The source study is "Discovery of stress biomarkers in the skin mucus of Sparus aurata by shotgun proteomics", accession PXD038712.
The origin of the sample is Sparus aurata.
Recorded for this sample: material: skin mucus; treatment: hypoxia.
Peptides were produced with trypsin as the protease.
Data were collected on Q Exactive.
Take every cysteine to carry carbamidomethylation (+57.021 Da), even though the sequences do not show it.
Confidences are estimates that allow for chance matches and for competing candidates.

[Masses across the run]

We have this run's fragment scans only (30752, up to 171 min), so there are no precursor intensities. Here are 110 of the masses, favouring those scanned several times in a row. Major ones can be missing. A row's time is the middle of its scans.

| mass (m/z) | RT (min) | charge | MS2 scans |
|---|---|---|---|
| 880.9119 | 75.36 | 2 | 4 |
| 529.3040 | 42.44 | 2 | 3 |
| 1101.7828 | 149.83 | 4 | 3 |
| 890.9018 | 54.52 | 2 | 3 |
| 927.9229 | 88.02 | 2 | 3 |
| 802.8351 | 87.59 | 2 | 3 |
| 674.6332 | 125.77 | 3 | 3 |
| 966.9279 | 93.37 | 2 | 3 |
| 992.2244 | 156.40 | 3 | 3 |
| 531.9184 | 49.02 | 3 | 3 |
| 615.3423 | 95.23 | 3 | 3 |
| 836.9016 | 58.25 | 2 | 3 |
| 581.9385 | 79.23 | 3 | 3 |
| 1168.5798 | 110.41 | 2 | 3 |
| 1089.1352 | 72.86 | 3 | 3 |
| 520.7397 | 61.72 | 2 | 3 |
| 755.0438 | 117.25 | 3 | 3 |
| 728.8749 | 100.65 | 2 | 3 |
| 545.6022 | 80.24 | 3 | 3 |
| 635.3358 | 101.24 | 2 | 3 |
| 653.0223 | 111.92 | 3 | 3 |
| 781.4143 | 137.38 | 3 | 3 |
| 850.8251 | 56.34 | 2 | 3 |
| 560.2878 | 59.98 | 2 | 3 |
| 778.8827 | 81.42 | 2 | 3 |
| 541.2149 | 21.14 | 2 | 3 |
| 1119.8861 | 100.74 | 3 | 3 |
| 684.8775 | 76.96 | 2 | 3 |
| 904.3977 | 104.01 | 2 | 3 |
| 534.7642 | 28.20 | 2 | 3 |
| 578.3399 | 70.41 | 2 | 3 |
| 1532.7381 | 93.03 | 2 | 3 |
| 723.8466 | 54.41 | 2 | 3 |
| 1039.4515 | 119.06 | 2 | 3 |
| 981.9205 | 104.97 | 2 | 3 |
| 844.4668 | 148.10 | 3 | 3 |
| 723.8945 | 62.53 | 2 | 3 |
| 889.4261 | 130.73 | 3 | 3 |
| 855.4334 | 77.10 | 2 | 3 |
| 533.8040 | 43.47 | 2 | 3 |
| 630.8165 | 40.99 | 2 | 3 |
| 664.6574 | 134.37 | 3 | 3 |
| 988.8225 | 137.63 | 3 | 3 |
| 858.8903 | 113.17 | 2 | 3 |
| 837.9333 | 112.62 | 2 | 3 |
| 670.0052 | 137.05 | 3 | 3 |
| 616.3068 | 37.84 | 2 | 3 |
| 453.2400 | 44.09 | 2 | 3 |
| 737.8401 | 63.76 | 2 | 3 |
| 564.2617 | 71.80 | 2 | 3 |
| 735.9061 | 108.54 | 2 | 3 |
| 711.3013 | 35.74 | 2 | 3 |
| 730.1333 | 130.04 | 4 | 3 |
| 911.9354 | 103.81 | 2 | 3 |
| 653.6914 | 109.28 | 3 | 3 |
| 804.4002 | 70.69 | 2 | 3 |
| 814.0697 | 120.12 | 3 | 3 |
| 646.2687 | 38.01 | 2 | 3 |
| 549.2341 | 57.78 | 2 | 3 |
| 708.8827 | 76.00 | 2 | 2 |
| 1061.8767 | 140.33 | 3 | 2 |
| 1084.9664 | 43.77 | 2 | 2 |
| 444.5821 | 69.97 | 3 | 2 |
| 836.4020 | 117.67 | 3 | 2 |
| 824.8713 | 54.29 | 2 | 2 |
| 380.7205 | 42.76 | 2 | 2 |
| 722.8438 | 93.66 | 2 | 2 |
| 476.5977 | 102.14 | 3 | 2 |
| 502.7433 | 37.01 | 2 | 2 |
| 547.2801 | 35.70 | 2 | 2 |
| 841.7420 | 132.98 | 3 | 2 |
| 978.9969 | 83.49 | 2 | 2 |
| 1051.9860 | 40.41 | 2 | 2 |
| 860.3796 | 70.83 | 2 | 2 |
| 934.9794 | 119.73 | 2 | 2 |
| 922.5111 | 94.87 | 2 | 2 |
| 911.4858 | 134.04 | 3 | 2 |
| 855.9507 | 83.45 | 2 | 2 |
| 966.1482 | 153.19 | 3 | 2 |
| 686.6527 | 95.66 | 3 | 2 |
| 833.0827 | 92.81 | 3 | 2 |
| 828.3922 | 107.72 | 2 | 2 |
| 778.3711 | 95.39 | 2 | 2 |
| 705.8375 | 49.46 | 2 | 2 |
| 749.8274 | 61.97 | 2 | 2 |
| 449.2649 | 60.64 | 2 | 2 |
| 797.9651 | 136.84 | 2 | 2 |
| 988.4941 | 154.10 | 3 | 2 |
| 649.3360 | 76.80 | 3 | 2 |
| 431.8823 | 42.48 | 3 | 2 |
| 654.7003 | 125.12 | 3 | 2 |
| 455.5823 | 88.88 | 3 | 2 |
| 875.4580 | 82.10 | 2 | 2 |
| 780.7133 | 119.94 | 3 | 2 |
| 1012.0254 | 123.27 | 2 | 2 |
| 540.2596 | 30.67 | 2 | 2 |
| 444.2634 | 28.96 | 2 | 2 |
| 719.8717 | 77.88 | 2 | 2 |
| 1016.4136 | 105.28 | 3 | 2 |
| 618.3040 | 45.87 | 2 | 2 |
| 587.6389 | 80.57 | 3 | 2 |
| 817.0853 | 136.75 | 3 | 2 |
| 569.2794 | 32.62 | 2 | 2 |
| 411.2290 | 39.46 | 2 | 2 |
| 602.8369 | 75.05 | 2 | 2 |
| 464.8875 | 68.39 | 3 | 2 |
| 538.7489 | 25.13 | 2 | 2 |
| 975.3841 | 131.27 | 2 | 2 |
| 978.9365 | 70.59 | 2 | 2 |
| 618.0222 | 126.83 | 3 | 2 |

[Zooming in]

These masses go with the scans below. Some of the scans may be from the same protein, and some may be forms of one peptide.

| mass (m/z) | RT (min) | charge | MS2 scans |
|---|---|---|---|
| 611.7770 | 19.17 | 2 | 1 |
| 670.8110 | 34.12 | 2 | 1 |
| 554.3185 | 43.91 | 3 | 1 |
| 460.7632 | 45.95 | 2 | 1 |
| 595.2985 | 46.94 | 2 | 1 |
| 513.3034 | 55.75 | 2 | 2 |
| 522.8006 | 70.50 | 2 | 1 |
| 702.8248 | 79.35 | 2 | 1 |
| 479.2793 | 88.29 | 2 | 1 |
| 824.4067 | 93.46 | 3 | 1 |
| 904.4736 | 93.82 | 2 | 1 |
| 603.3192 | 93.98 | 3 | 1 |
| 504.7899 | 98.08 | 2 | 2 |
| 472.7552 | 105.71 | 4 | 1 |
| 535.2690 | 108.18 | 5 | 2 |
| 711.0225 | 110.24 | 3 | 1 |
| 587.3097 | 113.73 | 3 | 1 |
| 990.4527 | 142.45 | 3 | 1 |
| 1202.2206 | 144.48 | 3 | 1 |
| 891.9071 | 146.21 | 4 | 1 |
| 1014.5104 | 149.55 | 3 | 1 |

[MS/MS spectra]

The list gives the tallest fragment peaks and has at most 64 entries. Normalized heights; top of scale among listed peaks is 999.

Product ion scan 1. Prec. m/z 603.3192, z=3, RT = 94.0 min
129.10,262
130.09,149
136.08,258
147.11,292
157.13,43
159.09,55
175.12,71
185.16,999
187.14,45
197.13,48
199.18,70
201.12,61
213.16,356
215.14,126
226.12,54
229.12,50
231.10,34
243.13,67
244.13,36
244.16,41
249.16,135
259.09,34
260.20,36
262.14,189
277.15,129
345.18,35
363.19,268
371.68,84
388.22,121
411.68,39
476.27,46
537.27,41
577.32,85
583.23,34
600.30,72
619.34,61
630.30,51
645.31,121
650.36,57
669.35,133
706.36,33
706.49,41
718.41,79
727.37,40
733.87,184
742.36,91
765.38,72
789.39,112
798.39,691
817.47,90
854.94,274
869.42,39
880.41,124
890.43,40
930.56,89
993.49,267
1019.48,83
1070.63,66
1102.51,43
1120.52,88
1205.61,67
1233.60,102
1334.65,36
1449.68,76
Peaks accounted for:
ion	m/z
y1-H2O	129.10
y1-NH3	130.09
immonium Y	136.08
y1	147.11
a2	185.16
int. TI-CO	187.14
int. TI-H2O	197.13
b2	213.16
int. TI	215.14
int. ET	231.10
int. LE	243.13
y2-H2O	244.13
int. EE	259.09
y2	262.14
y3-H2O	345.18
y3	363.19
y4	476.27
y5	577.32
y11(2+)	669.35
y6	706.36
y12(2+)	733.87
b13-NH3(2+)	765.38
y13-H2O(2+)	789.39
y13(2+)	798.39
y14(2+)	854.94
y7	869.42
Plausible peptides:
#1 VLEEIRAQYETITDK	99%

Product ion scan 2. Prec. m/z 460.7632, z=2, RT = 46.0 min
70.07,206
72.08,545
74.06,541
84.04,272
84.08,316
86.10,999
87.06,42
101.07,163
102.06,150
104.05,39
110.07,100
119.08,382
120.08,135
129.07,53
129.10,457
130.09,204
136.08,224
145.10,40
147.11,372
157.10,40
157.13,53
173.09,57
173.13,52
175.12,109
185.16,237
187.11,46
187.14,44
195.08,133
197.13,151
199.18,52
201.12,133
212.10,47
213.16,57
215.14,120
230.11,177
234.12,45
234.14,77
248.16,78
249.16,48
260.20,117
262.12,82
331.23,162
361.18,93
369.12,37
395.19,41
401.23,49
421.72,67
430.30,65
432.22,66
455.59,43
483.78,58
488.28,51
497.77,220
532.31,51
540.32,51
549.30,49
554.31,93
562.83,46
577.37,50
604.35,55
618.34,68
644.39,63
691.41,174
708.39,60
Peaks accounted for:
ion	m/z
immonium V	72.08
a1	74.06
immonium Q-NH3	84.04
immonium K-NH3	84.08
immonium L/I	86.10
immonium N	87.06
immonium Q	101.07
immonium F	120.08
y1-H2O	129.10
y1-NH3	130.09
y1	147.11
b2-H2O	212.10
b2	230.11
int. NF-CO	234.12
y2	260.20
int. NF	262.12
y3	331.23
int. NFV	361.18
y4	430.30
int. NFVA	432.22
y5	577.37
y6	691.41
Plausible peptides:
#1 TQNFVALK	99%

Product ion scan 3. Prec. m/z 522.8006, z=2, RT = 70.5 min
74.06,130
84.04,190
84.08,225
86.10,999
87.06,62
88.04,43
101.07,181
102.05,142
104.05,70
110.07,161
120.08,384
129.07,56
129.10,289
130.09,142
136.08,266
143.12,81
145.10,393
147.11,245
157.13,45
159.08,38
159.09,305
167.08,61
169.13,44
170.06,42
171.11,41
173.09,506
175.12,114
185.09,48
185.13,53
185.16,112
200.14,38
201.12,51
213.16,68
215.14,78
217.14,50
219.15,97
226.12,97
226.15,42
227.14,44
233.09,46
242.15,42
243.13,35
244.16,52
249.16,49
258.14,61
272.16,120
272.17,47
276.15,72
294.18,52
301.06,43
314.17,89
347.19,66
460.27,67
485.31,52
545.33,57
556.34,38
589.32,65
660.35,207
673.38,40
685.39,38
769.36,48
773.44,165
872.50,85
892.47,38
Peaks accounted for:
ion	m/z
a1	74.06
immonium E-H2O	84.04
immonium K-NH3	84.08
immonium L/I	86.10
immonium E	102.05
y1-H2O	129.10
y1-NH3	130.09
int. AV-CO	143.12
a2	145.10
y1	147.11
int. LA-CO	157.13
int. AV	171.11
b2	173.09
int. LA	185.13
int. VL-CO	185.16
int. VL	213.16
int. EL-CO	215.14
int. EL	243.13
a3	244.16
y2-H2O	258.14
b3	272.16
y2	276.15
int. LAE	314.17
y3	347.19
y4	460.27
y5	589.32
y6	660.35
y7	773.44
y8	872.50
Plausible peptides:
#1 TAVLAELAEK	99%

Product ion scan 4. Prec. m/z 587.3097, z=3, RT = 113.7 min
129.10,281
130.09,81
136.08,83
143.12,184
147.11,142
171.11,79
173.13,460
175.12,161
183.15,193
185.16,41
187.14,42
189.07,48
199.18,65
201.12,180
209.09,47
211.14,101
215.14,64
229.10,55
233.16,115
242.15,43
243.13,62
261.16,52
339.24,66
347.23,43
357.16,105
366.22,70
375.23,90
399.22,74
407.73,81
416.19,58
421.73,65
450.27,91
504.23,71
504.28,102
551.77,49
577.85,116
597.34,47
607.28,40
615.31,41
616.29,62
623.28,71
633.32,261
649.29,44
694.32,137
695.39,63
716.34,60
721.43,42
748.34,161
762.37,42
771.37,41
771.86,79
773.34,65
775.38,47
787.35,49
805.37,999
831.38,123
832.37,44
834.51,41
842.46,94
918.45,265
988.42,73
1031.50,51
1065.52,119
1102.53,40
Peaks accounted for:
ion	m/z
int. LG-CO	143.12
int. LG	171.11
int. TV-CO	173.13
y1	175.12
a2	183.15
int. TV	201.12
b2	211.14
int. PM	229.10
int. FL-CO	233.16
int. FL	261.16
b3	339.24
int. PMQ	357.16
y3	375.23
b7(2+)	421.73
int. PMQF	504.23
y4	504.28
y5-H2O	615.31
y5-NH3	616.29
y5	633.32
b6	695.39
y6	748.34
y13(2+)	775.38
y7-H2O	787.35
y7	805.37
b7	842.46
y8	918.45
y9	1065.52
Plausible peptides:
#1 PLKPMQFLGDEETVR	99%

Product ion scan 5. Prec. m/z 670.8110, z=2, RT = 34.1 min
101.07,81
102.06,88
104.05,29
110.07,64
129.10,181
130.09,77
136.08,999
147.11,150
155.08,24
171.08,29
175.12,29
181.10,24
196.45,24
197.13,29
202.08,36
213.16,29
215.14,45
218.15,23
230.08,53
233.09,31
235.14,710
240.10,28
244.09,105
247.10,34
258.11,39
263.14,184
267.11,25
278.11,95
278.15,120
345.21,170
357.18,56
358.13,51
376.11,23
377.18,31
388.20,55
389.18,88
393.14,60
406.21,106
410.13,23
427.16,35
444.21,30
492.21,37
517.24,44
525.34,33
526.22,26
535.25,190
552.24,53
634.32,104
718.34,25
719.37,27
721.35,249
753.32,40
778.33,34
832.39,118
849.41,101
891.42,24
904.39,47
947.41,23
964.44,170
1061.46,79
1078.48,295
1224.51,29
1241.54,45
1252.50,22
Peaks accounted for:
ion	m/z
immonium Q	101.07
immonium E	102.06
immonium M	104.05
y1-H2O	129.10
y1-NH3	130.09
immonium Y	136.08
y1	147.11
int. ND-CO	202.08
int. ND	230.08
a2	235.14
int. EQ-H2O	240.10
int. DQ	244.09
int. EQ	258.11
b2	263.14
int. YN	278.11
y2	278.15
int. VEQ	357.18
int. NDQ	358.13
b3	377.18
y3-H2O	388.20
y3-NH3	389.18
int. YND	393.14
y3	406.21
int. QSVE	444.21
b4	492.21
y4-H2O	517.24
y4	535.25
y5	634.32
y6	721.35
y7-NH3	832.39
y7	849.41
y8-NH3	947.41
y8	964.44
y9-NH3	1061.46
y9	1078.48
y10-NH3	1224.51
y10	1241.54
Plausible peptides:
#1 VYNDQSVEQMK	99%
Probable co-eluting peptide: EHGEVPEVTEGEGNSDPTK [z=3] - b2 267.11, y3 345.21, b5 552.24, y7 718.34, b7 778.33, y9 904.39

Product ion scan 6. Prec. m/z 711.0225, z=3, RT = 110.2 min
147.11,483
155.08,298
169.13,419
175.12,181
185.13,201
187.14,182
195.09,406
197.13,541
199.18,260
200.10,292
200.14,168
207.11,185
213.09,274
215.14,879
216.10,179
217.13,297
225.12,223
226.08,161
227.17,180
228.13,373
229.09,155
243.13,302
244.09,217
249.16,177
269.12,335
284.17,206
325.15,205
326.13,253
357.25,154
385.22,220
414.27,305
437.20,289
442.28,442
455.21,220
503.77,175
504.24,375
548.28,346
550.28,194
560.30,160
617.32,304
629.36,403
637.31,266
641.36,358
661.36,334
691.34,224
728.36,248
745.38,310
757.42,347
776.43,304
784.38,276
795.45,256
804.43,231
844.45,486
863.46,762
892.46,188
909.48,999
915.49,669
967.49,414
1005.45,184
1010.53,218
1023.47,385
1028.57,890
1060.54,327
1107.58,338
Peaks accounted for:
ion	m/z
y1	147.11
a2	215.14
b2-H2O	225.12
b2	243.13
y2	284.17
y3	385.22
b4-H2O	455.21
y4	548.28
y5	661.36
y9	1060.54
Plausible peptides:
#1 ELETLLENEGDQVIYTHK	90%
Probable co-eluting peptide: LGGLTQAPGNPVLAVQINQDK [z=3] - b3 228.13, y4 504.24, y5 617.32, b7 641.36, y6 745.38, y7 844.45, b10 909.48, y8 915.49, y9 1028.57

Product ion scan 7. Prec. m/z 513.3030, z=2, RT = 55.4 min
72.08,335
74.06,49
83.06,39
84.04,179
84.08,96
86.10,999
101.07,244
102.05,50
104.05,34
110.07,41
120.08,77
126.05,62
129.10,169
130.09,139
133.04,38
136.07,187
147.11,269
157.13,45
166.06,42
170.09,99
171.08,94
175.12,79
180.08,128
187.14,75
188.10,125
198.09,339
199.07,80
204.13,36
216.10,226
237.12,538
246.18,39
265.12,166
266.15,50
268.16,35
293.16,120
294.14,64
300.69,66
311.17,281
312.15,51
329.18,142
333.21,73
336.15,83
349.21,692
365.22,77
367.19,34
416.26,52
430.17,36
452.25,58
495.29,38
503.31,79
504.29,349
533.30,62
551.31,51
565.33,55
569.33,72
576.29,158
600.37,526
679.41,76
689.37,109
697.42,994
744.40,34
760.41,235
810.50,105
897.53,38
Peaks accounted for:
ion	m/z
immonium V	72.08
immonium Q-NH3	84.04
immonium K-NH3	84.08
immonium L/I	86.10
a1	101.07
y1-H2O	129.10
y1-NH3	130.09
y1	147.11
a2	188.10
b2-H2O	198.09
b2-NH3	199.07
b2	216.10
y2	246.18
int. PGL	268.16
y6(2+)	300.69
b3-H2O	311.17
b3-NH3	312.15
b3	329.18
y3	333.21
y7(2+)	349.21
int. LPPG	365.22
int. PPGLS	452.25
y5	503.31
precursor-H2O(2+)	504.29
int. PPGLSV	551.31
y6	600.37
y7-H2O	679.41
y7	697.42
y8	810.50
y9	897.53
Plausible peptides:
#1 QSLPPGLSVK	99%

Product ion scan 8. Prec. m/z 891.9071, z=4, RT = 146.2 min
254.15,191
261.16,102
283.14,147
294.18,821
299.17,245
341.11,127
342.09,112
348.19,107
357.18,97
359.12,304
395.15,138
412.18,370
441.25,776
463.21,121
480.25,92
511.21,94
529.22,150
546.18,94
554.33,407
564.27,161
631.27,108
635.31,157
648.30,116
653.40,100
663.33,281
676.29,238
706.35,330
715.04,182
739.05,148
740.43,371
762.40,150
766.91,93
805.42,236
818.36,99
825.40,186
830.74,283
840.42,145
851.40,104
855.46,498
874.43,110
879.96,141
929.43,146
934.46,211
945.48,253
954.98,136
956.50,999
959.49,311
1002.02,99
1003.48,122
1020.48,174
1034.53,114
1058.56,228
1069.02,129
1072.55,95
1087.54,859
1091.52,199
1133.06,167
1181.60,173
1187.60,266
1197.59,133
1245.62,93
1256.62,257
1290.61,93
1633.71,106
Peaks accounted for: none made
Plausible peptides: unknown
Seems to contain ions of: TLGTKPIAHIDHFTPEMLGTAELAEEVSLDGSGK [z=4] - y4 348.19, y5 463.21, y7 663.33, y8 762.40, y10 1020.48, y11 1091.52

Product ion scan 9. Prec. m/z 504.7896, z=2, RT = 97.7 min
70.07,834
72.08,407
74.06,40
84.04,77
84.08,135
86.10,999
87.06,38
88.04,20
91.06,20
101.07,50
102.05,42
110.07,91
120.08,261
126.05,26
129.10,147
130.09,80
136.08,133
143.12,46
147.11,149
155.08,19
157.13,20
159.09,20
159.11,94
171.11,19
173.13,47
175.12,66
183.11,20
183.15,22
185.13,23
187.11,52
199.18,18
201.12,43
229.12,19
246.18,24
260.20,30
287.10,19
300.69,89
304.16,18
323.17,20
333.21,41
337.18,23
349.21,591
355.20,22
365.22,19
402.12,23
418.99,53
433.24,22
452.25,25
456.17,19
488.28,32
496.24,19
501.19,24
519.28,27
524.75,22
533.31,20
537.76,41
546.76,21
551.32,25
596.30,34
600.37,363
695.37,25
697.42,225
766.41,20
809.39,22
Relative to scan 7, the neutral mass is about 17.03 Da lighter. Shared peaks include that scan's y1, y2, y3, y6, y6(2+), y7 and y7(2+).
Peaks accounted for:
ion	m/z
immonium P	70.07
immonium V	72.08
a1	84.04
immonium K-NH3	84.08
immonium L/I	86.10
immonium Q	101.07
y1-H2O	129.10
y1-NH3	130.09
int. GL-CO	143.12
y1	147.11
int. PG	155.08
int. SV-CO	159.11
int. GL	171.11
int. SL-CO	173.13
int. SL-H2O	183.11
int. SV	187.11
int. SL	201.12
y2	246.18
y6(2+)	300.69
y3	333.21
y7(2+)	349.21
int. PGLS	355.20
int. LPPG	365.22
int. PPGLS	452.25
int. PPGLSV	551.32
y6	600.37
y7	697.42
Plausible peptides:
#1 (-17.03)-QSLPPGLSVK	99%

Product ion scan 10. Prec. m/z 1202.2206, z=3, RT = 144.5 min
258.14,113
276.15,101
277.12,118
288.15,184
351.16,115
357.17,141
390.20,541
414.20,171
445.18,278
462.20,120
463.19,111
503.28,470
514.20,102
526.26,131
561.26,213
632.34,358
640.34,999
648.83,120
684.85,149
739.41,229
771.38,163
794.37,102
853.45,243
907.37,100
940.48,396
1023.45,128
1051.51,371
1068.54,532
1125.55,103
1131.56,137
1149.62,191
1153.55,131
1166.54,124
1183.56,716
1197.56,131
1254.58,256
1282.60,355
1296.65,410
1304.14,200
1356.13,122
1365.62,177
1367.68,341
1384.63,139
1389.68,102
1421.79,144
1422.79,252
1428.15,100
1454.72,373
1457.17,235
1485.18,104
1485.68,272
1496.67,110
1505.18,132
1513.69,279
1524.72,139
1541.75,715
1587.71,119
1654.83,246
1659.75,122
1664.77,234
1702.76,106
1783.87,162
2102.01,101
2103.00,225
Peaks accounted for:
ion	m/z
y2-H2O	258.14
y2	276.15
int. FE	277.12
b3	288.15
b4-H2O	357.17
y3	390.20
b5-H2O	414.20
y4	503.28
y9-NH3(2+)	526.26
b6-H2O	561.26
y5	640.34
y11(2+)	648.83
y6	739.41
y14(2+)	771.38
y7	853.45
y8	940.48
b12-H2O	1023.45
y20(2+)	1051.51
y9	1068.54
y22(2+)	1153.55
y10-NH3	1166.54
y10	1183.56
y26(2+)	1282.60
y11	1296.65
y27(2+)	1356.13
y12	1367.68
y28(2+)	1384.63
y29(2+)	1428.15
y13	1454.72
y31(2+)	1485.18
y31(2+)+i	1485.68
y32-NH3(2+)	1505.18
y32(2+)	1513.69
y14-NH3	1524.72
y14	1541.75
y15	1654.83
y36(2+)	1702.76
y16	1783.87
y20	2102.01
y20+i	2103.00
Plausible peptides:
#1 TVSSGFGGGSGFGGGSGFGGGFELSSALDQSNVHLNEK	99%

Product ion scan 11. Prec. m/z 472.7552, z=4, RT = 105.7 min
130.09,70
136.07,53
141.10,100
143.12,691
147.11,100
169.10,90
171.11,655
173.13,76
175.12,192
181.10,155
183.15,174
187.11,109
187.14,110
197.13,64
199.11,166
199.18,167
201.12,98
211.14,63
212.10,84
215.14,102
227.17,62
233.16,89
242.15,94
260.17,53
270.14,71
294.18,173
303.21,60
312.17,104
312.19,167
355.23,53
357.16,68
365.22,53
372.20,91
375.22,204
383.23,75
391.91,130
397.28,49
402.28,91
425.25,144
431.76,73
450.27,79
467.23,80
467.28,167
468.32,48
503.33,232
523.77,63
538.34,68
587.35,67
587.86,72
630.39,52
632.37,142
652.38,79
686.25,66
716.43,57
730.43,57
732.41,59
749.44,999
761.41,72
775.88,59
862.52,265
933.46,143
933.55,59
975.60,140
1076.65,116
Against scan 4, this peptide measures about 128.08 Da heavier. Recurring here: that scan's b2. Moved by the same mass: that scan's y1 to 303.21 (y2 here), y3 to 503.33 (y4 here), y4 to 632.37 (y5 here), y5 to 761.41 (y6 here), y7 to 933.46 (y8 here).
Peaks accounted for:
ion	m/z
y1-NH3	130.09
y1	147.11
a2	183.15
b2	211.14
y2	303.21
y6-H2O(2+)	372.20
y3	402.28
y8(2+)	467.23
y4	503.33
y9(2+)	523.77
y5	632.37
y6	761.41
y8	933.46
Plausible peptides:
#1 PLKPMQFLGDEETVRK	99%

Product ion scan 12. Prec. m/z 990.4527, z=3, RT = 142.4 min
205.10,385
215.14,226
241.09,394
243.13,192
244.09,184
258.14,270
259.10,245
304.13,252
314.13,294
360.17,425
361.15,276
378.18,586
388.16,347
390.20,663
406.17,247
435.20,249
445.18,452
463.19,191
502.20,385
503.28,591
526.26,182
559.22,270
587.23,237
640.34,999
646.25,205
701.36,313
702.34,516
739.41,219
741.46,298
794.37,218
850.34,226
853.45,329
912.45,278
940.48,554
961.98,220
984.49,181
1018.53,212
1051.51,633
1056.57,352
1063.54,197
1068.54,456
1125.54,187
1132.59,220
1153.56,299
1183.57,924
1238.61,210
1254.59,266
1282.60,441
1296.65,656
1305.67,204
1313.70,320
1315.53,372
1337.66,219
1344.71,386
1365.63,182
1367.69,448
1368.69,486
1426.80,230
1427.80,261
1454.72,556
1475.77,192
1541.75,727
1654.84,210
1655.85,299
Relative to scan 10, the neutral mass is about 635.30 Da lighter. Recurring here: that scan's y11, y12, y13, y14, y15, y20(2+), y22(2+) and y26(2+).
Peaks accounted for:
ion	m/z
int. EL-CO	215.14
b4-H2O	241.09
int. EL	243.13
int. DQ	244.09
y2-H2O	258.14
b4	259.10
a5	378.18
b5-H2O	388.16
y3	390.20
b5	406.17
a6	435.20
b6-H2O	445.18
b6	463.19
b7-H2O	502.20
y4	503.28
y9-NH3(2+)	526.26
b8-H2O	559.22
y5	640.34
b9-H2O	646.25
y6	739.41
b11-H2O	850.34
y7	853.45
y8	940.48
y20(2+)	1051.51
y9	1068.54
y22(2+)	1153.56
y10	1183.57
y26(2+)	1282.60
y11	1296.65
b16	1315.53
y12	1367.69
y12+i	1368.69
y13	1454.72
y14	1541.75
y15	1654.84
y15+i	1655.85
Plausible peptides:
#1 GGSGFGGGSGFGGGFELSSALDQSNVHLNEK	90%

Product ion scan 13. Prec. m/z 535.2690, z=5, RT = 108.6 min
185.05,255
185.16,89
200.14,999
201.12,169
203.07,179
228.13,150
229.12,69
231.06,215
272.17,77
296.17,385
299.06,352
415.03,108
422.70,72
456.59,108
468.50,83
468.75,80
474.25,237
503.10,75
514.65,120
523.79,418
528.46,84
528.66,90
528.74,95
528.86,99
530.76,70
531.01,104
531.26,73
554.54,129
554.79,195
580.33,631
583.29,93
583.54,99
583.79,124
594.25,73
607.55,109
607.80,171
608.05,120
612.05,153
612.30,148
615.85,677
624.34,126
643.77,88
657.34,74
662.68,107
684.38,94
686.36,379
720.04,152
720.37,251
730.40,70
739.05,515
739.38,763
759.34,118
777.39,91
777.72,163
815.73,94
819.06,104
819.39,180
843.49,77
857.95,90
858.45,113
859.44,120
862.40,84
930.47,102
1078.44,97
Peaks accounted for:
ion	m/z
a2	200.14
int. ID-CO	201.12
int. DD-CO	203.07
b2	228.13
int. ID	229.12
int. DD	231.06
y2	272.17
y4(2+)	296.17
y12(3+)	456.59
y8(2+)	474.25
y9(2+)	523.79
y10(2+)	580.33
y11(2+)	615.85
y16(3+)	624.34
y17(3+)	662.68
y12(2+)	684.38
y18(3+)	686.36
y19(3+)	720.04
y19(3+)+i	720.37
y20(3+)	739.05
y20(3+)+i	739.38
y21(3+)	777.39
y21(3+)+i	777.72
y22(3+)	815.73
y15(2+)	857.95
y7-H2O	858.45
y7-NH3	859.44
y8-NH3	930.47
Plausible peptides:
#1 NIDDGTADRPYSHALVAGIDRYPR	99%

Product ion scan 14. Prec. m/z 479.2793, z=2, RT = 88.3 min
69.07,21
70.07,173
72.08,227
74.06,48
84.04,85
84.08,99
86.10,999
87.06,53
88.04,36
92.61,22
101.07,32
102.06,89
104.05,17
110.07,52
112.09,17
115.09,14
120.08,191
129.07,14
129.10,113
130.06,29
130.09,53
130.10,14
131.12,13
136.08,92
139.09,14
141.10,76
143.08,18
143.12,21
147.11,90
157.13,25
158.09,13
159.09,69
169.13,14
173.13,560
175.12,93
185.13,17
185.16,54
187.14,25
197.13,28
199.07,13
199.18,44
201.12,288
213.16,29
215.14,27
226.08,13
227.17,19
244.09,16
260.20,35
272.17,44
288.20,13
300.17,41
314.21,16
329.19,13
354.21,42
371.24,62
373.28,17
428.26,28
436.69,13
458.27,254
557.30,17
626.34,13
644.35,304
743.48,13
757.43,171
Peaks accounted for:
ion	m/z
immonium P	70.07
immonium V	72.08
immonium L/I	86.10
immonium R-NH3	112.09
y1-NH3	158.09
immonium W	159.09
int. PV-CO	169.13
a2	173.13
y1	175.12
int. PV	197.13
int. II-CO	199.18
b2	201.12
int. II	227.17
int. IW-CO	272.17
int. IW	300.17
b3	314.21
y3-NH3	354.21
y3	371.24
y4	458.27
y5-H2O	626.34
y5	644.35
y6	757.43
Plausible peptides:
#1 SIIWSPVR	98%

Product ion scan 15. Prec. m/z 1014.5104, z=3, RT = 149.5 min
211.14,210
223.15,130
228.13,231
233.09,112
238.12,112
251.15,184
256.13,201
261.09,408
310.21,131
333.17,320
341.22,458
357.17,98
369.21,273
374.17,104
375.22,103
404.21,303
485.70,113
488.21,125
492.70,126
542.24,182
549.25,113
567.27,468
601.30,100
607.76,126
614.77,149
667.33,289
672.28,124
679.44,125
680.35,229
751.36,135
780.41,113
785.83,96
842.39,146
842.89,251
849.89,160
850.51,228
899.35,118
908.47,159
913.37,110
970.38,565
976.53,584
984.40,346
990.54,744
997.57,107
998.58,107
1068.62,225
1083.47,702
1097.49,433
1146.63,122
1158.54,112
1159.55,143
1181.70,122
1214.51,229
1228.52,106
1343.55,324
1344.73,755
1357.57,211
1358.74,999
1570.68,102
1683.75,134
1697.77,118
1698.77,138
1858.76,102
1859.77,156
Peaks accounted for:
ion	m/z
a2	223.15
int. PTG-H2O	238.12
b2	251.15
int. PTG	256.13
int. LNL	341.22
int. ELN	357.17
int. LPTG	369.21
int. IME	374.17
y3	375.22
b9(2+)	485.70
int. MELN	488.21
b10(2+)	542.24
b11(2+)	607.76
y5	667.33
b12(2+)	672.28
y6	780.41
b15(2+)	842.39
b15(2+)+i	842.89
b8	899.35
b9	970.38
y8	990.54
b10	1083.47
b11	1214.51
b12	1343.55
y12	1358.74
b14	1570.68
b15	1683.75
Plausible peptides:
#1 HLEGMSDEAIMELNLPTGIPILYELDK	90%

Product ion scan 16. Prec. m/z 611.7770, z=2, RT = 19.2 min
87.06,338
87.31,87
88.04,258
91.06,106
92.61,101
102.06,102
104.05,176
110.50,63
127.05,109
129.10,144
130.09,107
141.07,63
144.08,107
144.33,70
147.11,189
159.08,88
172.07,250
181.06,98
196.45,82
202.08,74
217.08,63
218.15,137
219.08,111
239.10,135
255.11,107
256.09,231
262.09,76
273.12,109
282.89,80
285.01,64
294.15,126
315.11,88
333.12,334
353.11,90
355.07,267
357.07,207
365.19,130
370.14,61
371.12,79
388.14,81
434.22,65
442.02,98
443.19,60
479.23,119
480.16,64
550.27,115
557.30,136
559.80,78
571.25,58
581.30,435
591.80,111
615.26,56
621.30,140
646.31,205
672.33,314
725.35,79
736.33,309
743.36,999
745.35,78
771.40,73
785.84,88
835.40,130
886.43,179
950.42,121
Peaks accounted for:
ion	m/z
a1	87.06
immonium D	88.04
immonium M	104.05
y1-H2O	129.10
y1-NH3	130.09
a2	144.08
y1	147.11
b2	172.07
b3-H2O	255.11
b3-NH3	256.09
b3	273.12
y2	294.15
int. NAM(+15.99)	333.12
y3	365.19
b4-H2O	370.14
b4-NH3	371.12
b4	388.14
y4	479.23
y5	550.27
y6-CH4SO	557.30
y6	621.30
y7-CH4SO	672.33
y7	736.33
y8-CH4SO	771.40
y8	835.40
y9-CH4SO	886.43
y9	950.42
Plausible peptides:
#1 NGTDVDAANAM(+15.99)K	90%

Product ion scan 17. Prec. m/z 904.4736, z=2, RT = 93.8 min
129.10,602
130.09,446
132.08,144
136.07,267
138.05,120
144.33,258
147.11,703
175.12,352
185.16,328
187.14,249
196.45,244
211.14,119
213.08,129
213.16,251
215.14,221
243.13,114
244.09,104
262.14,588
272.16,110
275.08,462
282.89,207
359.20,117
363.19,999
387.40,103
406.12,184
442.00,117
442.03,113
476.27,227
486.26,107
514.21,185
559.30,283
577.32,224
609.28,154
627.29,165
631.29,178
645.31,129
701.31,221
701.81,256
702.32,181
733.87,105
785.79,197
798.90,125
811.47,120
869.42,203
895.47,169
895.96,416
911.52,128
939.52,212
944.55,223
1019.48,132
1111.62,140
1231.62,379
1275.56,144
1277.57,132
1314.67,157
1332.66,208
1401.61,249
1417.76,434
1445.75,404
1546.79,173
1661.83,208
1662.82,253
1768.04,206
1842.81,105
Same neutral mass as scan 1, at another charge and at about the same time. Shared peaks include scan 1's b2, y1, y2, y3, y4, y5, y7 and y12(2+).
Peaks accounted for:
ion	m/z
y1-H2O	129.10
y1-NH3	130.09
immonium Y	136.07
y1	147.11
a2	185.16
int. TI-CO	187.14
b2	213.16
int. TI	215.14
int. LE	243.13
y2	262.14
y3	363.19
y4	476.27
y5	577.32
y12(2+)	733.87
b7	811.47
y7	869.42
precursor-H2O(2+)	895.47
precursor-NH3(2+)	895.96
a8	911.52
b8	939.52
b10	1231.62
b11-H2O	1314.67
b11	1332.66
a12	1417.76
b12	1445.75
b13	1546.79
b14	1661.83
Plausible peptides:
#1 VLEEIRAQYETITDK	99%

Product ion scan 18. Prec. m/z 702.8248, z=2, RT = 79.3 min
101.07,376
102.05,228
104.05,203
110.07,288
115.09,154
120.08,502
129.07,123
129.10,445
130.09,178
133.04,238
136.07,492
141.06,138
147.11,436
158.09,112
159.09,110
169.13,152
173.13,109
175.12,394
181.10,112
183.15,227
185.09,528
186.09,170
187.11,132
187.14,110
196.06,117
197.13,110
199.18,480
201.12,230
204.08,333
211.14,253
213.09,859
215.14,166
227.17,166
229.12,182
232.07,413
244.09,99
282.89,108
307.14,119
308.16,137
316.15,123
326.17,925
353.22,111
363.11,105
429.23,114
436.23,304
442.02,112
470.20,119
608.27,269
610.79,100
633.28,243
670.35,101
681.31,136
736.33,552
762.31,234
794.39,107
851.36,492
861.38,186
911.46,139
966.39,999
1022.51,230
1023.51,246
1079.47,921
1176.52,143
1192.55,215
Peaks accounted for:
ion	m/z
immonium Q	101.07
immonium F	120.08
y1-NH3	158.09
y1	175.12
int. PL-CO	183.15
a2	185.09
int. QG	186.09
int. LL-CO	199.18
int. LD-CO	201.12
int. PL	211.14
b2	213.09
int. LL	227.17
int. LD	229.12
int. DQ	244.09
b3-H2O	308.16
b3	326.17
y3	436.23
y5	608.27
y6	736.33
y7	851.36
y8	966.39
y9	1079.47
y10	1192.55
Plausible peptides:
#1 DPLLDDQGDFNR	99%

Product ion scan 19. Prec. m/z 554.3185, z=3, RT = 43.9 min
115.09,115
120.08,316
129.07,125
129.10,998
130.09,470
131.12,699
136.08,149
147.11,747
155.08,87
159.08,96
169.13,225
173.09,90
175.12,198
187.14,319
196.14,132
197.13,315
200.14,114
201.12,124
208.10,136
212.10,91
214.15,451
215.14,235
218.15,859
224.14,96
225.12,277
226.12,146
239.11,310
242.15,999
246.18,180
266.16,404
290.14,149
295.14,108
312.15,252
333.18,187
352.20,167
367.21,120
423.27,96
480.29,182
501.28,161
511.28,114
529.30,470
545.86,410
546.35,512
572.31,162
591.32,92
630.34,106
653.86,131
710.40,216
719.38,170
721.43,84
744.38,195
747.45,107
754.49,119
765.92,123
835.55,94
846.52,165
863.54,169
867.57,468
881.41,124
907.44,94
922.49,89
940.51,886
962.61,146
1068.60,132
Peaks accounted for:
ion	m/z
y1-H2O	129.10
y1-NH3	130.09
y1	147.11
int. PV-CO	169.13
int. LT-CO	187.14
int. PV	197.13
y2-H2O	200.14
y2-NH3	201.12
a2	214.15
int. LT	215.14
y2	218.15
b2-H2O	224.14
b2-NH3	225.12
int. TH	239.11
b2	242.15
int. HK	266.16
int. PVD	312.15
y3	333.18
int. LTH	352.20
int. THK	367.21
int. LTHK	480.29
y5-H2O	511.28
y5	529.30
y6	630.34
y12(2+)	653.86
y13(2+)	710.40
b6	721.43
y7	744.38
y14-NH3(2+)	765.92
y9-H2O	922.49
y9	940.51
y10	1068.60
Plausible peptides:
#1 LQLTHKPVNTPVDAK	99%

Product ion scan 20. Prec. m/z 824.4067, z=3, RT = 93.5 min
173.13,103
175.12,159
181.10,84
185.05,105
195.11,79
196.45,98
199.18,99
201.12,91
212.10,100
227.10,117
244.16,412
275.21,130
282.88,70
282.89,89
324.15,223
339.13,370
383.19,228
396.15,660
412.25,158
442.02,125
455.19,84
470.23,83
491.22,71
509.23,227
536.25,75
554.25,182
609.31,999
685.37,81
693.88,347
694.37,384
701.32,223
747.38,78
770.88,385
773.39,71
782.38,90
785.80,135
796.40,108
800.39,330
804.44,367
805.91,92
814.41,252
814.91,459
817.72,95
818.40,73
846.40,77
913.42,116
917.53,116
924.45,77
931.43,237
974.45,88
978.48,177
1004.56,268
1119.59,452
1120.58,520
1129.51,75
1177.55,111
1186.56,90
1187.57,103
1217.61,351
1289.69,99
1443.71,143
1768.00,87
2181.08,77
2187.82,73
Peaks accounted for:
ion	m/z
y2	244.16
int. PPE	324.15
y4	412.25
b4	455.19
b5-H2O	536.25
b5	554.25
y12(2+)	609.31
b6	701.32
y15(2+)	770.88
b7-H2O	782.38
b7	800.39
precursor-H2O(3+)	818.40
b8-H2O	913.42
y9	924.45
b8	931.43
y12	1217.61
y14	1443.71
Plausible peptides:
#1 SEHTVFVMPPEPPVNDGPEPAPK	90%

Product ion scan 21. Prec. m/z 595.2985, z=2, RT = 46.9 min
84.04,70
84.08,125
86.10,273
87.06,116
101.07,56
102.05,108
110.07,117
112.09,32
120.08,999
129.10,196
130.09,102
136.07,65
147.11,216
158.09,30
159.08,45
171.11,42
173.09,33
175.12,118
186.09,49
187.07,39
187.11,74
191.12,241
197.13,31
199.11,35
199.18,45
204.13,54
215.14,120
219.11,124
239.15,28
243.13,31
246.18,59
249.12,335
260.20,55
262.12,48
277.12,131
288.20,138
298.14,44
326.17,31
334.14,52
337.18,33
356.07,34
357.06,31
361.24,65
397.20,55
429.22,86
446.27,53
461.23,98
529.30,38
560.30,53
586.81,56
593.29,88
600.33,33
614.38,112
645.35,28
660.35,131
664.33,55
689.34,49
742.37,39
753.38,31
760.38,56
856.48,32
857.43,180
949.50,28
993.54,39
Peaks accounted for:
ion	m/z
immonium E-H2O	84.04
immonium K-NH3	84.08
immonium N	87.06
immonium E	102.05
immonium F	120.08
y1-H2O	129.10
y1-NH3	130.09
y1	147.11
y2-NH3	187.11
a2	191.12
y2	204.13
b2	219.11
int. PAE	298.14
int. PAEV	397.20
y9(2+)	429.22
y5	461.23
y6	560.30
y7	689.34
y8-H2O	742.37
y8	760.38
y9	857.43
Plausible peptides:
#1 AFNPAEVGAEGK	99%

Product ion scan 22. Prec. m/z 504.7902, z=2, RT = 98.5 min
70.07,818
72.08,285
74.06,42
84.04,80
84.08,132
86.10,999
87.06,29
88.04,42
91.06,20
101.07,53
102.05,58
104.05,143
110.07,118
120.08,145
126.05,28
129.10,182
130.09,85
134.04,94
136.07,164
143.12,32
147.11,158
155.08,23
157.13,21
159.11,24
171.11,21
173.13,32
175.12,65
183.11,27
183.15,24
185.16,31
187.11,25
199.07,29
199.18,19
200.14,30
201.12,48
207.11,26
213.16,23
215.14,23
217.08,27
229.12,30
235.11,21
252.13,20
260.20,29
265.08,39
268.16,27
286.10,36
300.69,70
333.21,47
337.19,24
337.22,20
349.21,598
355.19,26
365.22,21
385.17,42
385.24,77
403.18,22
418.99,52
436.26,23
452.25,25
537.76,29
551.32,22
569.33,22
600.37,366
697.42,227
The same precursor as scan 9. Recurring here: scan 9's y1, y3, y6, y6(2+), y7 and y7(2+).
Peaks accounted for:
ion	m/z
immonium P	70.07
immonium V	72.08
a1	84.04
immonium K-NH3	84.08
immonium L/I	86.10
immonium Q	101.07
y1-H2O	129.10
y1-NH3	130.09
int. GL-CO	143.12
y1	147.11
int. PG	155.08
int. SV-CO	159.11
int. GL	171.11
int. SL-CO	173.13
int. SL-H2O	183.11
int. SV	187.11
b2	199.07
int. SL	201.12
int. PPG	252.13
int. PGL	268.16
y6(2+)	300.69
y3	333.21
y7(2+)	349.21
int. PGLS	355.19
int. LPPG	365.22
int. PPGLS	452.25
int. PPGLSV	551.32
y6	600.37
y7	697.42
Plausible peptides:
#1 (-17.03)-QSLPPGLSVK	99%

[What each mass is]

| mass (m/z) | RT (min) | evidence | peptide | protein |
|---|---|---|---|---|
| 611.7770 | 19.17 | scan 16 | NGTDVDAANAM(+15.99)K | CASP3 |
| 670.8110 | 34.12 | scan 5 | VYNDQSVEQMK | CASP3 |
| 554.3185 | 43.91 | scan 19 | LQLTHKPVNTPVDAK | EPCAM |
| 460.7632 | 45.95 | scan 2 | TQNFVALK | FUCA1 |
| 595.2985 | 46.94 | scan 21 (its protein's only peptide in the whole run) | AFNPAEVGAEGK | EIF2B5 (rests on one peptide) |
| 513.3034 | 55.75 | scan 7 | QSLPPGLSVK | RPL38 |
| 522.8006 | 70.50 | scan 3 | TAVLAELAEK | alanine transaminase (B6A7X7) |
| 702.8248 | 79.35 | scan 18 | DPLLDDQGDFNR | MYO6 |
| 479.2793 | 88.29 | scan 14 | SIIWSPVR | Uncharacterized protein (A0ACD6B6X9) |
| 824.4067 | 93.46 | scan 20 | SEHTVFVMPPEPPVNDGPEPAPK | DENND4C |
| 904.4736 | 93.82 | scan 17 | VLEEIRAQYETITDK | krt94 (or a close relative) |
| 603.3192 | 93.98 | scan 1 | VLEEIRAQYETITDK | krt94 (or a close relative) |
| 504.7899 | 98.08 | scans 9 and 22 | (-17.03)-QSLPPGLSVK | RPL38 |
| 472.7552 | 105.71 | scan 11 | PLKPMQFLGDEETVRK | Phosphoglycerate mutase (A0A671YQM0) |
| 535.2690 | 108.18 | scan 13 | NIDDGTADRPYSHALVAGIDRYPR | RPL27 |
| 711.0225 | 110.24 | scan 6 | ELETLLENEGDQVIYTHK | DENND4C |
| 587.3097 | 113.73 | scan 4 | PLKPMQFLGDEETVR | Phosphoglycerate mutase (A0A671YQM0) |
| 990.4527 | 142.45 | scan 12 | GGSGFGGGSGFGGGFELSSALDQSNVHLNEK | krt94 (or a close relative) |
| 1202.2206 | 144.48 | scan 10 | TVSSGFGGGSGFGGGSGFGGGFELSSALDQSNVHLNEK | krt94 (or a close relative) |
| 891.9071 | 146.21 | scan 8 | no label | - |
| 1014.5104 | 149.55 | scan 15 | HLEGMSDEAIMELNLPTGIPILYELDK | Phosphoglycerate mutase (A0A671YQM0) |

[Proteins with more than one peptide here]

- Scans 1, 10, 12 and 17: 3 peptides of Keratin 15 (krt94, A0A671TYG4). These scans cover residues 50-87 and 254-268 of its 416 residues.
- Scans 4, 11 and 15: 3 peptides of Phosphoglycerate mutase (LOC115596456, A0A671YQM0). These scans cover residues 196-222 and 226-241 of its 254 residues.
- Scans 5 and 16: 2 peptides of Caspase-3 (CASP3, A0A671YFG9). These scans cover residues 74-85 and 96-106 of its 282 residues.
- Scans 6 and 20: 2 peptides of DENN domain containing 4C (DENND4C, A0A671YX40). These scans cover residues 684-706 and 1710-1727 of its 1925 residues.